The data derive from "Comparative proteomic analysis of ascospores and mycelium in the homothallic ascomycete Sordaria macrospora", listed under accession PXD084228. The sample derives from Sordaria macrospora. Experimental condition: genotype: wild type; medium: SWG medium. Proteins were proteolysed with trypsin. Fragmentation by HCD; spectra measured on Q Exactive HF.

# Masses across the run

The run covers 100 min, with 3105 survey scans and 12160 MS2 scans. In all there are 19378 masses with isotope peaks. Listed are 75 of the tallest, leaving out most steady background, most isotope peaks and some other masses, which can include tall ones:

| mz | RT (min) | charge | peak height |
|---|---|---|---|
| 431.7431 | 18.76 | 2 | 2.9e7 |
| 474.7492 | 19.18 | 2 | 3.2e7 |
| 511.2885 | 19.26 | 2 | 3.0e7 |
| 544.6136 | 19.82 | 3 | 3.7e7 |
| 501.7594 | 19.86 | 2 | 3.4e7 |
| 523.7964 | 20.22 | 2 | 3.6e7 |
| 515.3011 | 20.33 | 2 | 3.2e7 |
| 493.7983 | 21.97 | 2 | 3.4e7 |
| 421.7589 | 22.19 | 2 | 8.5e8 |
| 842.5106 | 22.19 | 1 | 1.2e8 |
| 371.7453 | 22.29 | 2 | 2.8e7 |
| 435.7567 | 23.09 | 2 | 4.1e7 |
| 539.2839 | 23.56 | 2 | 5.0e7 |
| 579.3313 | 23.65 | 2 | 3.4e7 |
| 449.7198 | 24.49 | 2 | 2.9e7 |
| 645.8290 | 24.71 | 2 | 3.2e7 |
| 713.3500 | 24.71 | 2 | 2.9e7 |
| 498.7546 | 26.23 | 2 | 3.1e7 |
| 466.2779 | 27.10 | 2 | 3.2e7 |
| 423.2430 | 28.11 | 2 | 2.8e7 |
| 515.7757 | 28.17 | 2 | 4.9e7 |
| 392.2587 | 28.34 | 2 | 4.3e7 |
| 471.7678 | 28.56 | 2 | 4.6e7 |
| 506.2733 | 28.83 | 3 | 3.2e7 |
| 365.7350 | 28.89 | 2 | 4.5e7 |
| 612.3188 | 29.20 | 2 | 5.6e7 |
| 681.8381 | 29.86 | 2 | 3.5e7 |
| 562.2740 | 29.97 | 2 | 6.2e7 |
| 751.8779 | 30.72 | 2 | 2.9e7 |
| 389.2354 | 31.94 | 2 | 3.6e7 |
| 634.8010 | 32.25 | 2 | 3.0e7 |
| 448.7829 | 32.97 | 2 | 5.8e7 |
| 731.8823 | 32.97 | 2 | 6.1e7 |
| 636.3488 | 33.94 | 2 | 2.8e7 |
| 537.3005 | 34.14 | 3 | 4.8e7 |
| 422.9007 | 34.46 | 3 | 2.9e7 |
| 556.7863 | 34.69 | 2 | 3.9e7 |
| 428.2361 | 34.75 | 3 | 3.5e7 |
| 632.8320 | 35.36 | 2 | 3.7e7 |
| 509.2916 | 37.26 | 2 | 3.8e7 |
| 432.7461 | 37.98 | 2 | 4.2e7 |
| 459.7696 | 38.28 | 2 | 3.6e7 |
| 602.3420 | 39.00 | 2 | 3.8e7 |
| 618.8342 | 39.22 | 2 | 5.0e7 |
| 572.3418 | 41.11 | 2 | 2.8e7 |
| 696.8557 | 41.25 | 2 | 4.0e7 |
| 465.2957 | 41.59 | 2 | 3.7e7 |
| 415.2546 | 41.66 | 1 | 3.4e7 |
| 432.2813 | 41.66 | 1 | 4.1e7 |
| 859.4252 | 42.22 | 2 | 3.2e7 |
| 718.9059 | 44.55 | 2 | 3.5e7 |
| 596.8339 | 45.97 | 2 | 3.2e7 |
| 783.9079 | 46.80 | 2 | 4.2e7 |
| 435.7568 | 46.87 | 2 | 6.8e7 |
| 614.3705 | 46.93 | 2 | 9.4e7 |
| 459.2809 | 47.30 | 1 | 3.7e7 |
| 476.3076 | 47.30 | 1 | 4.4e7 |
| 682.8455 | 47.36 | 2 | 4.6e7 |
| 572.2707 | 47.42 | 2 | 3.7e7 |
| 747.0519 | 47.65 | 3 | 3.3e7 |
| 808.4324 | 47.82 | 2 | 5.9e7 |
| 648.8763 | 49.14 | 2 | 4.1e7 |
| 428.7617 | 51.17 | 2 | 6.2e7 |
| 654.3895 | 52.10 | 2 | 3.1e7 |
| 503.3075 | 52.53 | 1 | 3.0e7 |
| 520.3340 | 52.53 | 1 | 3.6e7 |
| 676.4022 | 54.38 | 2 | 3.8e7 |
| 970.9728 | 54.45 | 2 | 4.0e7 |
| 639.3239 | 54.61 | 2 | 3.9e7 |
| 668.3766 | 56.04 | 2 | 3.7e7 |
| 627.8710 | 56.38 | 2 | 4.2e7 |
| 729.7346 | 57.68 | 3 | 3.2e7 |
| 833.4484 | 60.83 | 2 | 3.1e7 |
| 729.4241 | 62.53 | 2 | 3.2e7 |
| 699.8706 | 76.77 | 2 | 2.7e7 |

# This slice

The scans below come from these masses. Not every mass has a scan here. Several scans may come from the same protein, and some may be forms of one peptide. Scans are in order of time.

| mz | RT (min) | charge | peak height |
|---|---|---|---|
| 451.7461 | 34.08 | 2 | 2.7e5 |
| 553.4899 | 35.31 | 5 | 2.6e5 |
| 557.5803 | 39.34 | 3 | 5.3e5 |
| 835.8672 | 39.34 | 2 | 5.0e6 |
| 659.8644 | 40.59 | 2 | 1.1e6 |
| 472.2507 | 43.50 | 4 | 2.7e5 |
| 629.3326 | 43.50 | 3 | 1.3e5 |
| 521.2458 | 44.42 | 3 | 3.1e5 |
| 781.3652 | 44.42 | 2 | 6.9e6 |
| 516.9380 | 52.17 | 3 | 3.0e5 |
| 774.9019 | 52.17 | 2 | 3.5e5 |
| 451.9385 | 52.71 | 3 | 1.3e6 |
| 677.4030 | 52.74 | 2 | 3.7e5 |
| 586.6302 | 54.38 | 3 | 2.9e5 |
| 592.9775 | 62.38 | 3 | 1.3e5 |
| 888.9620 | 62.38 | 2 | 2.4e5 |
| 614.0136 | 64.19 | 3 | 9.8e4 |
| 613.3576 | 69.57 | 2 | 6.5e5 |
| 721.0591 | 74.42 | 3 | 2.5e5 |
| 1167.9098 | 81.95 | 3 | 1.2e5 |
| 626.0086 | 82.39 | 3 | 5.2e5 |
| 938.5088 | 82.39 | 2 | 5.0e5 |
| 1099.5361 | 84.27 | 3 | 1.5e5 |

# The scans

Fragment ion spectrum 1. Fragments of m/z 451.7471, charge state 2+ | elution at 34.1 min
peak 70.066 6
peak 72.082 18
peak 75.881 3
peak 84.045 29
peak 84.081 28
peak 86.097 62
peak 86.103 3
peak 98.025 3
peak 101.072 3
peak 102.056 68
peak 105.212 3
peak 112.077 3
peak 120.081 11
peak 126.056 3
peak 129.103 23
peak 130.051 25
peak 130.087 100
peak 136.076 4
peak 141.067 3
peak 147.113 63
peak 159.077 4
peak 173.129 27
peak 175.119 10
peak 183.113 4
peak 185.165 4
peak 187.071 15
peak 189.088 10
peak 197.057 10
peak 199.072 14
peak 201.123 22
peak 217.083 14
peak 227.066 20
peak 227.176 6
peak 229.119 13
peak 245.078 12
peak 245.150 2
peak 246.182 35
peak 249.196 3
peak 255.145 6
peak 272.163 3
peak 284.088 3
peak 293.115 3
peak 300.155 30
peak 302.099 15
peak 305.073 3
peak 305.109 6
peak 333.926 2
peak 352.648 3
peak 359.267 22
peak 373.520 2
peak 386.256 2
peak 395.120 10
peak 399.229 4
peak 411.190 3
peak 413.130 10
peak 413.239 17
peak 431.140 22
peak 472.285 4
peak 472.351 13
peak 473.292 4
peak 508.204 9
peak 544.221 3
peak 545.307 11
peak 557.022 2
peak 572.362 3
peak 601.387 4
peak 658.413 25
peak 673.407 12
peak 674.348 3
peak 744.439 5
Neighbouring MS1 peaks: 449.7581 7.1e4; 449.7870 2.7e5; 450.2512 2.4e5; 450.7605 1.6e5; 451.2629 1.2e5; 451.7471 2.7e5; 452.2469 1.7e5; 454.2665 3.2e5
Fragment matches:
147.113	y1 +K
246.182	y2 +V
359.267	y3 +L
472.351	y4 +I
601.387	y5 +E
658.413	y6 +G
245.078	b2 +(+27.99)-SE
302.099	b3 +G
431.140	b4 +E
544.221	b5 +I
129.103	y1-H2O
130.087	y1-NH3
227.066	b2-H2O
284.088	b3-H2O
413.130	b4-H2O
217.083	a2
159.077	internal-EG-CO
187.071	internal-EG
227.176	internal-IL
300.155	internal-GEI
413.239	internal-GEIL
72.082	immonium V
84.045	immonium E-H2O
84.081	immonium K-NH3
86.097	immonium L/I
102.056	immonium E
Suggested sequence: (+27.99)-SEGEILVK
Match confidence: 85%
Protein: Proteasome subunit beta type-6 (SMACR_04232, A0A8S8ZPC5)

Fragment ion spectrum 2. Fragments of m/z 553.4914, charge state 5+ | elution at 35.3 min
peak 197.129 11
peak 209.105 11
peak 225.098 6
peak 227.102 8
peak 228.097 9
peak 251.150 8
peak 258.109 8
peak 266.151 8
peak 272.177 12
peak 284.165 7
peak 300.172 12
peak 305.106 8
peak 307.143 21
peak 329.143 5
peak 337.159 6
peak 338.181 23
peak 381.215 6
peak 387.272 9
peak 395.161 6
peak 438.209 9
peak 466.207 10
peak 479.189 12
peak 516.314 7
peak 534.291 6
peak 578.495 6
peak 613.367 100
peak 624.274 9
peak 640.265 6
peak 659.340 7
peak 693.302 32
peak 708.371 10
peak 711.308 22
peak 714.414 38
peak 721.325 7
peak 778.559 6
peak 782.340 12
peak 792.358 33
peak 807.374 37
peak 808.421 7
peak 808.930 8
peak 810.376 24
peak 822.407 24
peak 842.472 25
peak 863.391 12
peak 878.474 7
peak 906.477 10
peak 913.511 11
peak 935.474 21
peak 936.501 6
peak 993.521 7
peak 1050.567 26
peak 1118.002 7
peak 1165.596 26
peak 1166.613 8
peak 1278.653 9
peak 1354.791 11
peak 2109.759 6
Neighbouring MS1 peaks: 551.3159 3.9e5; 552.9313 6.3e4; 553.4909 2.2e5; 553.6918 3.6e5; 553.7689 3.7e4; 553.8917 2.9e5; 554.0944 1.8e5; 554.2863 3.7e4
Fragment matches:
387.272	y3 +LVR
516.314	y4 +E
613.367	y5 +P
714.414	y6 +T
842.472	y7 +Q
913.511	y8 +A
1050.567	y9 +H
1165.596	y10 +D
708.371	y12 2+ +HL
329.143	b4
258.109	internal-AAD
338.181	internal-SLH
438.209	internal-HAQT
Suggested sequence: AAADAAHSASVPVSLHLDHAQTPELVR
Match confidence: 90%
Protein: Fructose-bisphosphate aldolase (SMACR_07347, A0A8S8ZM75)

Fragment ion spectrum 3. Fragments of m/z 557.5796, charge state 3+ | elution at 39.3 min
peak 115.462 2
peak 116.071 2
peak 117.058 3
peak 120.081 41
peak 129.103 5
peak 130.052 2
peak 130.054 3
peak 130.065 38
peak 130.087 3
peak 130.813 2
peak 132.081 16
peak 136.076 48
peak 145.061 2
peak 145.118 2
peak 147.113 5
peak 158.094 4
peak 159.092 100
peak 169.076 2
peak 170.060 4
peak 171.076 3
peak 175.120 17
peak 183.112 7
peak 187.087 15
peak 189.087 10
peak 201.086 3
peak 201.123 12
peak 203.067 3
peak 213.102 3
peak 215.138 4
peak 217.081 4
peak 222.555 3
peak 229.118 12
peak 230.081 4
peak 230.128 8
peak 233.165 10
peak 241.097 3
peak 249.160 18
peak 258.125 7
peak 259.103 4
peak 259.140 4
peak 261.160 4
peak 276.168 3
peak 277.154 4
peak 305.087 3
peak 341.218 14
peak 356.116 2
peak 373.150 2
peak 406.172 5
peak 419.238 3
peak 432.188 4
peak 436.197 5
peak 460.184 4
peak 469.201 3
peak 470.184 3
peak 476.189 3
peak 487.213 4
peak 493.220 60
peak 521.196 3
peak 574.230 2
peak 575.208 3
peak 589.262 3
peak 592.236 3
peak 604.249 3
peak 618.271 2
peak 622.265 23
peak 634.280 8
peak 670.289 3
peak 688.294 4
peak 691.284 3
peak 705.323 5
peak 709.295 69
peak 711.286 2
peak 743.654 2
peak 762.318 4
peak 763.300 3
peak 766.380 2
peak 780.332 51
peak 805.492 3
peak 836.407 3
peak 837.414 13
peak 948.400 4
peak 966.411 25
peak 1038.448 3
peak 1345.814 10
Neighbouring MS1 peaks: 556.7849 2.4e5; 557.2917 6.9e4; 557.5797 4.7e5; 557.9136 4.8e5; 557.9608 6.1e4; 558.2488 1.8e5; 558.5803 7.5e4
Fragment matches:
175.120	y1 +R
276.168	y2 +T
436.197	y3 +C(+57.02)
493.220	y4 +G
622.265	y5 +E
709.295	y6 +S
780.332	y7 +A
966.411	y8 +W
229.118	b2 +LD
487.213	b5 +SGN
634.280	b6 +F
705.323	b7 +A
158.094	y1-NH3
259.140	y2-NH3
476.189	y4-NH3
604.249	y5-H2O
691.284	y6-H2O
762.318	y7-H2O
763.300	y7-NH3
948.400	y8-H2O
469.201	b5-H2O
470.184	b5-NH3
688.294	b7-NH3
201.123	a2
145.061	internal-SG
189.087	internal-SE-CO
203.067	internal-DS
217.081	internal-SE
230.128	internal-AW-CO
258.125	internal-AW
259.103	internal-SGN
406.172	internal-SGNF
120.081	immonium F
159.092	immonium W
Suggested sequence: LDSGNFAWASEGC(+57.02)TR
Match confidence: 99%
Protein: 40S ribosomal protein S8 (SMACR_06264, A0A8S8ZEW7)

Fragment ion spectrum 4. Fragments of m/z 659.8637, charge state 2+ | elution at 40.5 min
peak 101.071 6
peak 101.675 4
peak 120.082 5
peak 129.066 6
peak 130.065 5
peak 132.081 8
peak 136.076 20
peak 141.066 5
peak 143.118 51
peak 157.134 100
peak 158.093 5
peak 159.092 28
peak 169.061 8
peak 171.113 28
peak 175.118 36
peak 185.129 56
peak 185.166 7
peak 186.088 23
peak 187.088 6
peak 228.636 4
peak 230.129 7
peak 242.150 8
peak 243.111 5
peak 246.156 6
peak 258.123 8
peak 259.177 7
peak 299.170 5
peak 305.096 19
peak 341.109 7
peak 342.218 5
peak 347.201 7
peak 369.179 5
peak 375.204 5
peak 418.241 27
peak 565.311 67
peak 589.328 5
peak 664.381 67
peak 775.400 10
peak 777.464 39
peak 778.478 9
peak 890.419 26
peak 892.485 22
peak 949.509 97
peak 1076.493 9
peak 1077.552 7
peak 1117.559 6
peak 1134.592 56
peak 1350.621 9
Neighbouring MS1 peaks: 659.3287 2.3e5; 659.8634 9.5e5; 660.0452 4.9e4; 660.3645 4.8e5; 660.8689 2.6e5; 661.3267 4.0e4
Fragment matches:
175.118	y1 +R
246.156	y2 +A
347.201	y3 +T
418.241	y4 +A
565.311	y5 +F
664.381	y6 +V
777.464	y7 +I
892.485	y8 +D
949.509	y9 +G
1077.552	y10 +Q
1134.592	y11 +G
185.129	b2 +AL
242.150	b3 +G
158.093	y1-NH3
1117.559	y11-NH3
157.134	a2
143.118	internal-LG-CO
171.113	internal-LG
186.088	internal-GQ
243.111	internal-GQG
299.170	internal-LGQ
101.071	immonium Q
120.082	immonium F
Suggested sequence: ALGQGDIVFATAR
Match confidence: 99%
Protein: Uncharacterized protein (SMACR_02761, A0A8S8ZGV8)

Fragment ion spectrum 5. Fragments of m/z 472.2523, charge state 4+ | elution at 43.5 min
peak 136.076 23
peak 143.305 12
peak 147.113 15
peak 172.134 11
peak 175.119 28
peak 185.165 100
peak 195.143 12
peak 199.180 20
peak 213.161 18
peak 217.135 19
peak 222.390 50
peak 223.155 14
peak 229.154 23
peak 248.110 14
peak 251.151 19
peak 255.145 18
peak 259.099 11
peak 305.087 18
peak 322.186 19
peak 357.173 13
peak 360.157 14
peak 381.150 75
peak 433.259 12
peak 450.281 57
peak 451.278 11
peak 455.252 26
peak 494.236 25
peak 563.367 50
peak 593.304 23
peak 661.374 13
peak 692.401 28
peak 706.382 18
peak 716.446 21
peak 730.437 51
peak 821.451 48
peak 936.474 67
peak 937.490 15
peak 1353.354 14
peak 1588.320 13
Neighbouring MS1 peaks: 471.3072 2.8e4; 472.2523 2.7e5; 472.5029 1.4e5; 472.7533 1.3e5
Fragment matches:
147.113	y1 +K
450.281	y3 +FR
563.367	y4 +I
692.401	y5 +E
821.451	y6 +E
936.474	y7 +D
213.161	b2 +IV
706.382	b7
433.259	y3-NH3
217.135	y3-NH3 2+
185.165	a2
223.155	internal-LH-CO
251.151	internal-LH
360.157	internal-DPF
381.150	internal-HGAD
Suggested sequence: IVLHGADPFDEEIFRK
Match confidence: 99%
Protein: Fructose-bisphosphate aldolase (SMACR_07347, A0A8S8ZM75)

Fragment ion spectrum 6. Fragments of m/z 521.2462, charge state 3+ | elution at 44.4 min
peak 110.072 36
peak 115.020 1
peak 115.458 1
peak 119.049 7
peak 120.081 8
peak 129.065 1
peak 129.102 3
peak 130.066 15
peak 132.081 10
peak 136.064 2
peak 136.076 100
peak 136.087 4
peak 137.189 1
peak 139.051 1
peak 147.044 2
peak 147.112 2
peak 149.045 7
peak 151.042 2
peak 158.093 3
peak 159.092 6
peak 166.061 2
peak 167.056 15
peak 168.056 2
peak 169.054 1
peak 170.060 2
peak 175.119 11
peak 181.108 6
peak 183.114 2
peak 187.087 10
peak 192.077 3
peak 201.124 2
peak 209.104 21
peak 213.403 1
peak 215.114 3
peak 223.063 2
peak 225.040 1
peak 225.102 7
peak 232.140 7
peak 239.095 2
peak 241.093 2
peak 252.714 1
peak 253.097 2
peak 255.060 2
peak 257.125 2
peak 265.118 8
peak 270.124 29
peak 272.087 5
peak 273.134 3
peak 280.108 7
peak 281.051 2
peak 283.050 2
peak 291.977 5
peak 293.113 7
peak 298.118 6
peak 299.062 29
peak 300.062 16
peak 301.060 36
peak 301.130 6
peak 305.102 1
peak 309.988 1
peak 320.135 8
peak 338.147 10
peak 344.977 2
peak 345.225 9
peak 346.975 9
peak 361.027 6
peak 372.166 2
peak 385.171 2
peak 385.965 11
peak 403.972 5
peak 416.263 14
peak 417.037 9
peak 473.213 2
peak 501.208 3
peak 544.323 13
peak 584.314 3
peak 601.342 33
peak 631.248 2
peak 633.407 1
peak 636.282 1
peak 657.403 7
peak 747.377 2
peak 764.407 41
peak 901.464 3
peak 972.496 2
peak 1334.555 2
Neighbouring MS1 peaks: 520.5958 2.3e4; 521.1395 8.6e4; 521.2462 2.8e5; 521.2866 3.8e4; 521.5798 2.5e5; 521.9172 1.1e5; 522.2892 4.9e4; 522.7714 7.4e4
Fragment matches:
175.119	y1 +R
232.140	y2 +G
345.225	y3 +L
416.263	y4 +A
544.323	y5 +Q
601.342	y6 +G
764.407	y7 +Y
901.464	y8 +H
972.496	y9 +A
298.118	b2 +(-17.03)-QW
158.093	y1-NH3
215.114	y2-NH3
584.314	y6-NH3
747.377	y7-NH3
280.108	b2-H2O
270.124	a2
181.108	internal-AH-CO
209.104	internal-AH
257.125	internal-GQA
265.118	internal-YE-CO
273.134	internal-HY-CO
293.113	internal-YE
301.130	internal-HY
320.135	internal-EAH-H2O
338.147	internal-EAH
372.166	internal-AHY
501.208	internal-YEAH
110.072	immonium H
136.076	immonium Y
159.092	immonium W
Suggested sequence: (-17.03)-QWYEAHYGQALGR
Match confidence: 99%
Protein: 40S ribosomal protein S8 (SMACR_06264, A0A8S8ZEW7)

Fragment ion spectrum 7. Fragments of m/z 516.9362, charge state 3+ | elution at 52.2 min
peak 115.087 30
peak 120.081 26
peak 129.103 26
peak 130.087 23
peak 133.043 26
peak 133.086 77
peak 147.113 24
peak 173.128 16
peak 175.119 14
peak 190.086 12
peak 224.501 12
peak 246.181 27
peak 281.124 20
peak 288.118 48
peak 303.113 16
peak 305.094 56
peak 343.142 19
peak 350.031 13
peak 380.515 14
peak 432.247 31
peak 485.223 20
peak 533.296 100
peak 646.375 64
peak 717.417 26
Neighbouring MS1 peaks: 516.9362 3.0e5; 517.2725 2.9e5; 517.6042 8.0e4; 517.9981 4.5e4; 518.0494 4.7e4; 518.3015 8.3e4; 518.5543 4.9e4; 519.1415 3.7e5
Fragment matches:
147.113	y1 +K
246.181	y2 +V
432.247	y4 +GE
533.296	y5 +T
646.375	y6 +L
717.417	y7 +A
303.113	b3 +AAC(+57.02)
129.103	y1-H2O
130.087	y1-NH3
485.223	b5-H2O
115.087	a2
288.118	internal-SEA
133.043	immonium C(cam)
Suggested sequence: AAC(+57.02)SILSEALTGEVK
Match confidence: 99%
Protein: Uncharacterized protein (SMACR_02761, A0A8S8ZGV8)

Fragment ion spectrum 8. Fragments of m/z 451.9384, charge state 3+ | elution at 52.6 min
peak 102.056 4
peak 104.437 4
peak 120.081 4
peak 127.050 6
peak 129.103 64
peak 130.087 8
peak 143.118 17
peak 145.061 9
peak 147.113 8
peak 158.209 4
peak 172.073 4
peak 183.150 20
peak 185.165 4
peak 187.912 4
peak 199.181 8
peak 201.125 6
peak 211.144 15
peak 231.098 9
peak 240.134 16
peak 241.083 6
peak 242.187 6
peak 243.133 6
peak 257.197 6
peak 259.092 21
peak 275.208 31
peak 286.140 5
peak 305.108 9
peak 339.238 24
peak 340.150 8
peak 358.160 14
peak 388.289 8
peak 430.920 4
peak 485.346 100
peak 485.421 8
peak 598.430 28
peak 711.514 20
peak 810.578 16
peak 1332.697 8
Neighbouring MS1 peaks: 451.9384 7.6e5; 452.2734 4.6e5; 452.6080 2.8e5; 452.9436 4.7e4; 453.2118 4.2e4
Fragment matches:
147.113	y1 +K
275.208	y2 +K
388.289	y3 +L
485.346	y4 +P
598.430	y5 +L
711.514	y6 +L
810.578	y7 +V
286.140	b3 +DGI
129.103	y1-H2O
130.087	y1-NH3
257.197	y2-H2O
145.061	a2
183.150	internal-LP-CO
211.144	internal-LP
231.098	internal-EE-CO
241.083	internal-EE-H2O
242.187	internal-LK
243.133	internal-IE
259.092	internal-EE
339.238	internal-PLK
340.150	internal-EEV-H2O
358.160	internal-EEV
102.056	immonium E
Suggested sequence: DGIEEVLLPLKK
Match confidence: 99%
Protein: Proteasome subunit beta type-6 (SMACR_04232, A0A8S8ZPC5)

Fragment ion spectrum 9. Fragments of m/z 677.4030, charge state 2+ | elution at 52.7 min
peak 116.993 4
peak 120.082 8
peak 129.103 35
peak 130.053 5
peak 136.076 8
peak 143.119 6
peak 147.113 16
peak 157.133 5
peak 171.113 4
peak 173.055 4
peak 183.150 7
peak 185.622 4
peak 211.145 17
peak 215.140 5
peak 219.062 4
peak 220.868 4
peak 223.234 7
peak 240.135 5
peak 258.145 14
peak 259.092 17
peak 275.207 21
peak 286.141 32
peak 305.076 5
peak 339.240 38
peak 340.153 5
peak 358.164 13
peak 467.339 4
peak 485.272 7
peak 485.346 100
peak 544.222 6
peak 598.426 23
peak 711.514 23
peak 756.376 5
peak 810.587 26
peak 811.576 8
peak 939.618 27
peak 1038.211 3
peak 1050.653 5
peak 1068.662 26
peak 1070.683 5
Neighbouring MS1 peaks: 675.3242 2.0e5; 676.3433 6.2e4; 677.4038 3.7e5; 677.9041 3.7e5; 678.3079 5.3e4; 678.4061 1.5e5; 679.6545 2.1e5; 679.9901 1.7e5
Same neutral mass as scan 8, at another charge and at about the same time. Recurring here: that scan's b3, y1, y2, y4, y5, y6 and y7.
Fragment matches:
147.113	y1 +K
275.207	y2 +K
485.346	y4 +PL
598.426	y5 +L
711.514	y6 +L
810.587	y7 +V
939.618	y8 +E
1068.662	y9 +E
173.055	b2 +DG
286.141	b3 +I
544.222	b5 +EE
756.376	b7 +VL
129.103	y1-H2O
1050.653	y9-H2O
258.145	a3
143.119	internal-GI-CO
171.113	internal-GI
183.150	internal-LP-CO
211.145	internal-LP
259.092	internal-EE
339.240	internal-PLK
Suggested sequence: DGIEEVLLPLKK
Match confidence: 99%
Protein: Proteasome subunit beta type-6 (SMACR_04232, A0A8S8ZPC5)

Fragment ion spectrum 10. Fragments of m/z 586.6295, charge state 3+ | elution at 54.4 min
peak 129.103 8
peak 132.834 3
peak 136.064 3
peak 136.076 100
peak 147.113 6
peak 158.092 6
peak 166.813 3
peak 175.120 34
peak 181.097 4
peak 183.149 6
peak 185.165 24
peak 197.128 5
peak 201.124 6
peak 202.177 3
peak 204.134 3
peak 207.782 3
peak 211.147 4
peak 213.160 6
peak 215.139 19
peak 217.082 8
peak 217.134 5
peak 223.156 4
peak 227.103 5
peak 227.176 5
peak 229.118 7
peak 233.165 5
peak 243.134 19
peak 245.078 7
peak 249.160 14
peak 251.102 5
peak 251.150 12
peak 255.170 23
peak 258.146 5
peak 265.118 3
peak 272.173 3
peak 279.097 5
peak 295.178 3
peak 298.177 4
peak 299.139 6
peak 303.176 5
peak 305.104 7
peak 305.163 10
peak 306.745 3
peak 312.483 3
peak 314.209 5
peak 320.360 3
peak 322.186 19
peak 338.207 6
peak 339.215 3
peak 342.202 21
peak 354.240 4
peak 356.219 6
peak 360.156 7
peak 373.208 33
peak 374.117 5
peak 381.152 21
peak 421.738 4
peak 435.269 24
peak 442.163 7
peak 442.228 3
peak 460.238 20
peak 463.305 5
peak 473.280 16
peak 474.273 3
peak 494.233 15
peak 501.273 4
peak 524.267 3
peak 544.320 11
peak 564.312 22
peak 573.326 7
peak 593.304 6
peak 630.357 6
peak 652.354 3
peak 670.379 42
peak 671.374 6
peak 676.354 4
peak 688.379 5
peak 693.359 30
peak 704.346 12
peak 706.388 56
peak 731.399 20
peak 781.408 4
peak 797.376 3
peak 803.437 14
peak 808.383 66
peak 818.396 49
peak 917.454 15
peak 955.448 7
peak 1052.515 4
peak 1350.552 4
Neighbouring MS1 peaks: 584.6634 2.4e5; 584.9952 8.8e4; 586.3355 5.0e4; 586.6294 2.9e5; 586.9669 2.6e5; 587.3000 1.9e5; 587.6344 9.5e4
Fragment matches:
175.120	y1 +R
322.186	y2 +F
435.269	y3 +I
564.312	y4 +E
693.359	y5 +E
808.383	y6 +D
955.448	y7 +F
1052.515	y8 +P
213.160	b2 +IV
463.305	b4 +LH
706.388	b7 +GAD
803.437	b8 +P
158.092	y1-NH3
305.163	y2-NH3
688.379	b7-H2O
524.267	b10-H2O 2+
185.165	a2
360.156	internal-DPF
374.117	internal-DEE
381.152	internal-HGAD
Suggested sequence: IVLHGADPFDEEIFR
Match confidence: 90%
Protein: Fructose-bisphosphate aldolase (SMACR_07347, A0A8S8ZM75)

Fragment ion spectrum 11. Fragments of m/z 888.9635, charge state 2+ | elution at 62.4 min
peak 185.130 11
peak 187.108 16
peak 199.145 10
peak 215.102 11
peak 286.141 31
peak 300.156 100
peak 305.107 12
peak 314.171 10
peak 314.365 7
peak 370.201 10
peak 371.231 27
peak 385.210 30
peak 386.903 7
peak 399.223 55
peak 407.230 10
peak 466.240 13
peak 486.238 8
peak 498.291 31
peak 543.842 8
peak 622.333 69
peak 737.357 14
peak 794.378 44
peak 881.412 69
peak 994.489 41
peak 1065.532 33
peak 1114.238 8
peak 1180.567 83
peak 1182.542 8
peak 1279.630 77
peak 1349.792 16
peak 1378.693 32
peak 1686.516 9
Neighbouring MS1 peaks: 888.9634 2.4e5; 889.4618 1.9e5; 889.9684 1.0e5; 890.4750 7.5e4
Fragment matches:
466.240	y4
622.333	y6 +GV
737.357	y7 +N(+0.98)
794.378	y8 +G
881.412	y9 +S
994.489	y10 +L
1065.532	y11 +A
1180.567	y12 +D
1279.630	y13 +V
1378.693	y14 +V
185.130	b2 +LA
300.156	b3 +D
399.223	b4 +V
498.291	b5 +V
371.231	a4
187.108	internal-DV-CO
199.145	internal-VV
215.102	internal-DV
286.141	internal-ADV
314.171	internal-DVV
385.210	internal-ADVV
Suggested sequence: LADVVVDALSGN(+0.98)GVYAGR
Match confidence: 99%
Protein: Uncharacterized protein (SMACR_02761, A0A8S8ZGV8)

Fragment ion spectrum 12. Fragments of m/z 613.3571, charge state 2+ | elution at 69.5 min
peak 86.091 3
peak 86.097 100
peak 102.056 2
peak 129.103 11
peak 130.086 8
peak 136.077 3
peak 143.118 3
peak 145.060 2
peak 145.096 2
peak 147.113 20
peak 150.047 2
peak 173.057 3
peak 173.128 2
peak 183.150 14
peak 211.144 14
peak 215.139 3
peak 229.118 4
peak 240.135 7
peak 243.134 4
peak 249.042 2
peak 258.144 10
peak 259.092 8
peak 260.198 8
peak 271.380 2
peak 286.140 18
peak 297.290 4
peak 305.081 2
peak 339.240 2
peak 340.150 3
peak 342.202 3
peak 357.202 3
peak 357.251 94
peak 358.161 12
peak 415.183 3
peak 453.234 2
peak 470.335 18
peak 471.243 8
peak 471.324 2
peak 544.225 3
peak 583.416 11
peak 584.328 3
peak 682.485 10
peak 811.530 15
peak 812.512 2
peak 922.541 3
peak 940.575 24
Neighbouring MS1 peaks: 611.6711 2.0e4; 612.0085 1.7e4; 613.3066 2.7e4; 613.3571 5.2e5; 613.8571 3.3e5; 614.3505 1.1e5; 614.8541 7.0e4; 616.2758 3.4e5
Compared with scan 9, the neutral mass is about 128.09 Da lighter. The peaks in common include scan 9's b2, b3, b5 and y1. Shifted by that mass: scan 9's y4 to 357.251 (y3 here), y5 to 470.335 (y4 here), y6 to 583.416 (y5 here), y7 to 682.485 (y6 here), y8 to 811.530 (y7 here).
Fragment matches:
147.113	y1 +K
260.198	y2 +L
357.251	y3 +P
470.335	y4 +L
583.416	y5 +L
682.485	y6 +V
811.530	y7 +E
940.575	y8 +E
173.057	b2 +DG
286.140	b3 +I
415.183	b4 +E
544.225	b5 +E
129.103	y1-H2O
130.086	y1-NH3
339.240	y3-H2O
145.060	a2
258.144	a3
183.150	internal-LP-CO
211.144	internal-LP
215.139	internal-IE-CO
229.118	internal-EV
243.134	internal-IE
259.092	internal-EE
340.150	internal-EEV-H2O
342.202	internal-EVL
358.161	internal-EEV
471.243	internal-IEEV
86.097	immonium L/I
102.056	immonium E
Suggested sequence: DGIEEVLLPLK
Match confidence: 99%
Protein: Proteasome subunit beta type-6 (SMACR_04232, A0A8S8ZPC5)

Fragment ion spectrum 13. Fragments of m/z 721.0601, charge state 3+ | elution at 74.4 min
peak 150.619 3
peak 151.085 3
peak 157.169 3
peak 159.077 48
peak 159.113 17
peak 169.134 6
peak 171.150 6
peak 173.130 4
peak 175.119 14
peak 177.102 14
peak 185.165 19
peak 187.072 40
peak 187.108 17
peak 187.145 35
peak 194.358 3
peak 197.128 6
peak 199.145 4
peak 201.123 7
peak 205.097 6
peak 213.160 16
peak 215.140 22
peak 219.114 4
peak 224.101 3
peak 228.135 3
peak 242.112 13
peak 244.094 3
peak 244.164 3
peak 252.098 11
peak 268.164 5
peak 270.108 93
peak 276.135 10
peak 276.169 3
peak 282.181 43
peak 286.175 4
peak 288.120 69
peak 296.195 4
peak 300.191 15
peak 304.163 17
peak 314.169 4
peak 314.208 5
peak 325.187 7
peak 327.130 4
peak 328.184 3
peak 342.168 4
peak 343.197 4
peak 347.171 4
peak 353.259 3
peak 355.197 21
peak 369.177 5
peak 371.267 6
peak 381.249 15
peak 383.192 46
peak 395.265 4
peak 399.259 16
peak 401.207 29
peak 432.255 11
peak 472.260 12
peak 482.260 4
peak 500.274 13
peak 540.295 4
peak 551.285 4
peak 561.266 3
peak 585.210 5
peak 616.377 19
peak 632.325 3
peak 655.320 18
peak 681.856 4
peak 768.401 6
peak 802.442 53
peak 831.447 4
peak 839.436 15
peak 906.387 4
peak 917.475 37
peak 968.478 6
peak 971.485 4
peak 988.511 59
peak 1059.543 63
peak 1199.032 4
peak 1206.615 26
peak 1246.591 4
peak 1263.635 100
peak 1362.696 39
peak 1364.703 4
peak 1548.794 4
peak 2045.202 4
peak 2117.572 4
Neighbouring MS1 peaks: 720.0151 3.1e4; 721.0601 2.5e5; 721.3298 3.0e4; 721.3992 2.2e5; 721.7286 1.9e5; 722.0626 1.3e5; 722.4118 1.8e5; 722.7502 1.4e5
Fragment matches:
175.119	y1 +R
304.163	y2 +E
432.255	y3 +K
616.377	y5 +AL
802.442	y7 +GE
917.475	y8 +D
988.511	y9 +A
1059.543	y10 +A
1206.615	y11 +F
1263.635	y12 +G
632.325	y12 2+
1362.696	y13 +V
681.856	y13 2+
1548.794	y15 +SV
831.447	y16 2+ +L
187.072	b2 +DA
288.120	b3 +T
401.207	b4 +I
500.274	b5 +V
971.485	y9-NH3
1246.591	y12-NH3
270.108	b3-H2O
383.192	b4-H2O
482.260	b5-H2O
159.077	a2
159.113	internal-SV-CO
171.150	internal-VV-CO
173.130	internal-LS-CO
177.102	internal-GF-CO
185.165	internal-IV-CO
187.108	internal-SV
187.145	internal-TI-CO
197.128	internal-TI-H2O
199.145	internal-VV
201.123	internal-LS
205.097	internal-GF
213.160	internal-IV
215.140	internal-TI
219.114	internal-FA
244.094	internal-ADG
276.135	internal-GFA
282.181	internal-VLS-H2O
286.175	internal-ATI
296.195	internal-TIV-H2O
300.191	internal-VLS
314.169	internal-EAL
314.208	internal-TIV
343.197	internal-SVVG
347.171	internal-GFAA
399.259	internal-VLSV
Suggested sequence: DATIVLSVVGFAADGEALKER
Match confidence: 99%
Protein: Proteasome subunit beta type-6 (SMACR_04232, A0A8S8ZPC5)

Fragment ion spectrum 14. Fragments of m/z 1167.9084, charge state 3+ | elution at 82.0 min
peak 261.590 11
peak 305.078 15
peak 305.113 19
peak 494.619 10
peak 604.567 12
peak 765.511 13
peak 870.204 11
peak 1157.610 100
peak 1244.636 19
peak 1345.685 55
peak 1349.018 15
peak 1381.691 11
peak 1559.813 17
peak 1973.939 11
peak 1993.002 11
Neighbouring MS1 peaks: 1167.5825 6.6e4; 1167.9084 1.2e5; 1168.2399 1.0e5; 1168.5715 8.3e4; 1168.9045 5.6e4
Fragment matches:
1157.610	y11
1244.636	y12 +S
1345.685	y13 +T
1559.813	y15 +DV
Suggested sequence: IPEVLTSYTETC(+57.02)VAETFDVTSPDAVLAETVSR at M+1
Match confidence: 60%
Protein: Uncharacterized protein (SMACR_02761, A0A8S8ZGV8), if the peptide is right

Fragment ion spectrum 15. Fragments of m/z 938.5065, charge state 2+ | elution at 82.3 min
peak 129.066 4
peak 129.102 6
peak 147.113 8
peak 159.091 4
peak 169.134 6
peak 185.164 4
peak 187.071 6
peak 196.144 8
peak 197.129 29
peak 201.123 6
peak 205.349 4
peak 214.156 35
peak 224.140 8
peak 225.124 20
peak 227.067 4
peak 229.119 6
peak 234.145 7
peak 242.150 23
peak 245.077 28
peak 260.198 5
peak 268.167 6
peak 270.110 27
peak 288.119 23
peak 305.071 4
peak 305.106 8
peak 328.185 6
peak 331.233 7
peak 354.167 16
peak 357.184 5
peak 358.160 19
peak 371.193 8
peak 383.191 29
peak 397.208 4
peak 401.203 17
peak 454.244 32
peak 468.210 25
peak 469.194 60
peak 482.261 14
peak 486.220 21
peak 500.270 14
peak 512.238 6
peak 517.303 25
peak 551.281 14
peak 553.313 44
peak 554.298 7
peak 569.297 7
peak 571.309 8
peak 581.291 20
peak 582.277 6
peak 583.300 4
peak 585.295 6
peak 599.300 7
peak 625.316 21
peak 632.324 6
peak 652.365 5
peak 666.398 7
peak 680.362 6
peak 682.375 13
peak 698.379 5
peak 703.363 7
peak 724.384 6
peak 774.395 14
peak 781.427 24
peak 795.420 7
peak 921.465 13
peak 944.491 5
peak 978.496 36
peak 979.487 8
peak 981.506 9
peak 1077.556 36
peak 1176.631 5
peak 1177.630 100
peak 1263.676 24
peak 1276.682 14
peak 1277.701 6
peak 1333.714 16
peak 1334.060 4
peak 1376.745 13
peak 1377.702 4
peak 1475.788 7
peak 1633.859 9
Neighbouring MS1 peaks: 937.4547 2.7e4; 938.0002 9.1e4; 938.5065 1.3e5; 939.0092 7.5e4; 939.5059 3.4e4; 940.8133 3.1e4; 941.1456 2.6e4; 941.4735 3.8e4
Compared with scan 13, the neutral mass is about 285.16 Da lighter. The peaks in common include scan 13's b2, b3, b4 and b5. Shifted by that mass: that scan's y8 to 632.324 (y6 here), y9 to 703.363 (y7 here), y10 to 774.395 (y8 here), y11 to 921.465 (y9 here), y12 to 978.496 (y10 here).
Fragment matches:
147.113	y1 +K
260.198	y2 +L
331.233	y3 +A
517.303	y5 +GE
632.324	y6 +D
703.363	y7 +A
774.395	y8 +A
921.465	y9 +F
978.496	y10 +G
1077.556	y11 +V
1176.631	y12 +V
1263.676	y13 +S
1376.745	y14 +L
1475.788	y15 +V
187.071	b2 +DA
288.119	b3 +T
401.203	b4 +I
500.270	b5 +V
129.102	y1-H2O
680.362	y14-NH3 2+
270.110	b3-H2O
383.191	b4-H2O
482.261	b5-H2O
682.375	b7-H2O
371.193	internal-GEAL
Suggested sequence: DATIVLSVVGFAADGEALK
Match confidence: 99%
Protein: Proteasome subunit beta type-6 (SMACR_04232, A0A8S8ZPC5)

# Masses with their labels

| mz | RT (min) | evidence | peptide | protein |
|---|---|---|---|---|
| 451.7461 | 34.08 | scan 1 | (+27.99)-SEGEILVK | Proteasome subunit beta type-6 (A0A8S8ZPC5) |
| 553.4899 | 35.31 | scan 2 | AAADAAHSASVPVSLHLDHAQTPELVR | Fructose-bisphosphate aldolase (A0A8S8ZM75) |
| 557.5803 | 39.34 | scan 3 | LDSGNFAWASEGC(+57.02)TR | 40S ribosomal protein S8 (A0A8S8ZEW7) |
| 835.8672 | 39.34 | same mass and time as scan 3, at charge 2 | LDSGNFAWASEGC(+57.02)TR | 40S ribosomal protein S8 (A0A8S8ZEW7) |
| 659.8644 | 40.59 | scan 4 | ALGQGDIVFATAR | Uncharacterized protein (A0A8S8ZGV8) |
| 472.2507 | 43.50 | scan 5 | IVLHGADPFDEEIFRK | Fructose-bisphosphate aldolase (A0A8S8ZM75) |
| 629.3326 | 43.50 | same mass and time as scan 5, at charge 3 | IVLHGADPFDEEIFRK | Fructose-bisphosphate aldolase (A0A8S8ZM75) |
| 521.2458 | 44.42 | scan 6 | (-17.03)-QWYEAHYGQALGR | 40S ribosomal protein S8 (A0A8S8ZEW7) |
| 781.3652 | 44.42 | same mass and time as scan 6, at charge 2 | (-17.03)-QWYEAHYGQALGR | 40S ribosomal protein S8 (A0A8S8ZEW7) |
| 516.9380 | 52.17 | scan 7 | AAC(+57.02)SILSEALTGEVK | Uncharacterized protein (A0A8S8ZGV8) |
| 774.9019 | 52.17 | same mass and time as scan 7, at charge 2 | AAC(+57.02)SILSEALTGEVK | Uncharacterized protein (A0A8S8ZGV8) |
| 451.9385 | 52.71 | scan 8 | DGIEEVLLPLKK | Proteasome subunit beta type-6 (A0A8S8ZPC5) |
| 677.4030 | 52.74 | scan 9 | DGIEEVLLPLKK | Proteasome subunit beta type-6 (A0A8S8ZPC5) |
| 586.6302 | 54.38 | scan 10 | IVLHGADPFDEEIFR | Fructose-bisphosphate aldolase (A0A8S8ZM75) |
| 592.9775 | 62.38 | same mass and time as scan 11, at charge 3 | LADVVVDALSGN(+0.98)GVYAGR | Uncharacterized protein (A0A8S8ZGV8) |
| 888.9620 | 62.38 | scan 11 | LADVVVDALSGN(+0.98)GVYAGR | Uncharacterized protein (A0A8S8ZGV8) |
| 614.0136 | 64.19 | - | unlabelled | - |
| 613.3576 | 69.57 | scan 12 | DGIEEVLLPLK | Proteasome subunit beta type-6 (A0A8S8ZPC5) |
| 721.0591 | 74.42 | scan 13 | DATIVLSVVGFAADGEALKER | Proteasome subunit beta type-6 (A0A8S8ZPC5) |
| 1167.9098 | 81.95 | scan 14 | IPEVLTSYTETC(+57.02)VAETFDVTSPDAVLAETVSR at M+1 (uncertain) | Uncharacterized protein (A0A8S8ZGV8), if the peptide is right |
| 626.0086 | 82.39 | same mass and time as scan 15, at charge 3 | DATIVLSVVGFAADGEALK | Proteasome subunit beta type-6 (A0A8S8ZPC5) |
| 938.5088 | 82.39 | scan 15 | DATIVLSVVGFAADGEALK | Proteasome subunit beta type-6 (A0A8S8ZPC5) |
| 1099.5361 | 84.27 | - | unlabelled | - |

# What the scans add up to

- Scans 1, 8, 9, 12, 13 and 15: 5 peptides of Proteasome subunit beta type-6 (SMACR_04232, A0A8S8ZPC5). These scans cover residues 88-108, 221-228 and 253-264 of its 265 residues.
- Scans 2, 5 and 10: 3 peptides of Fructose-bisphosphate aldolase (SMACR_07347, A0A8S8ZM75). These scans cover residues 69-95 and 214-229 of its 288 residues.
- Scans 3 and 6: 2 peptides of 40S ribosomal protein S8 (SMACR_06264, A0A8S8ZEW7). These scans cover residues 60-74 and 111-123 of its 202 residues.
- Scans 4, 7 and 11: 3 peptides of Uncharacterized protein (SMACR_02761, A0A8S8ZGV8). These scans cover residues 28-40, 164-178 and 242-259 of its 300 residues. Scan 14 may belong here too.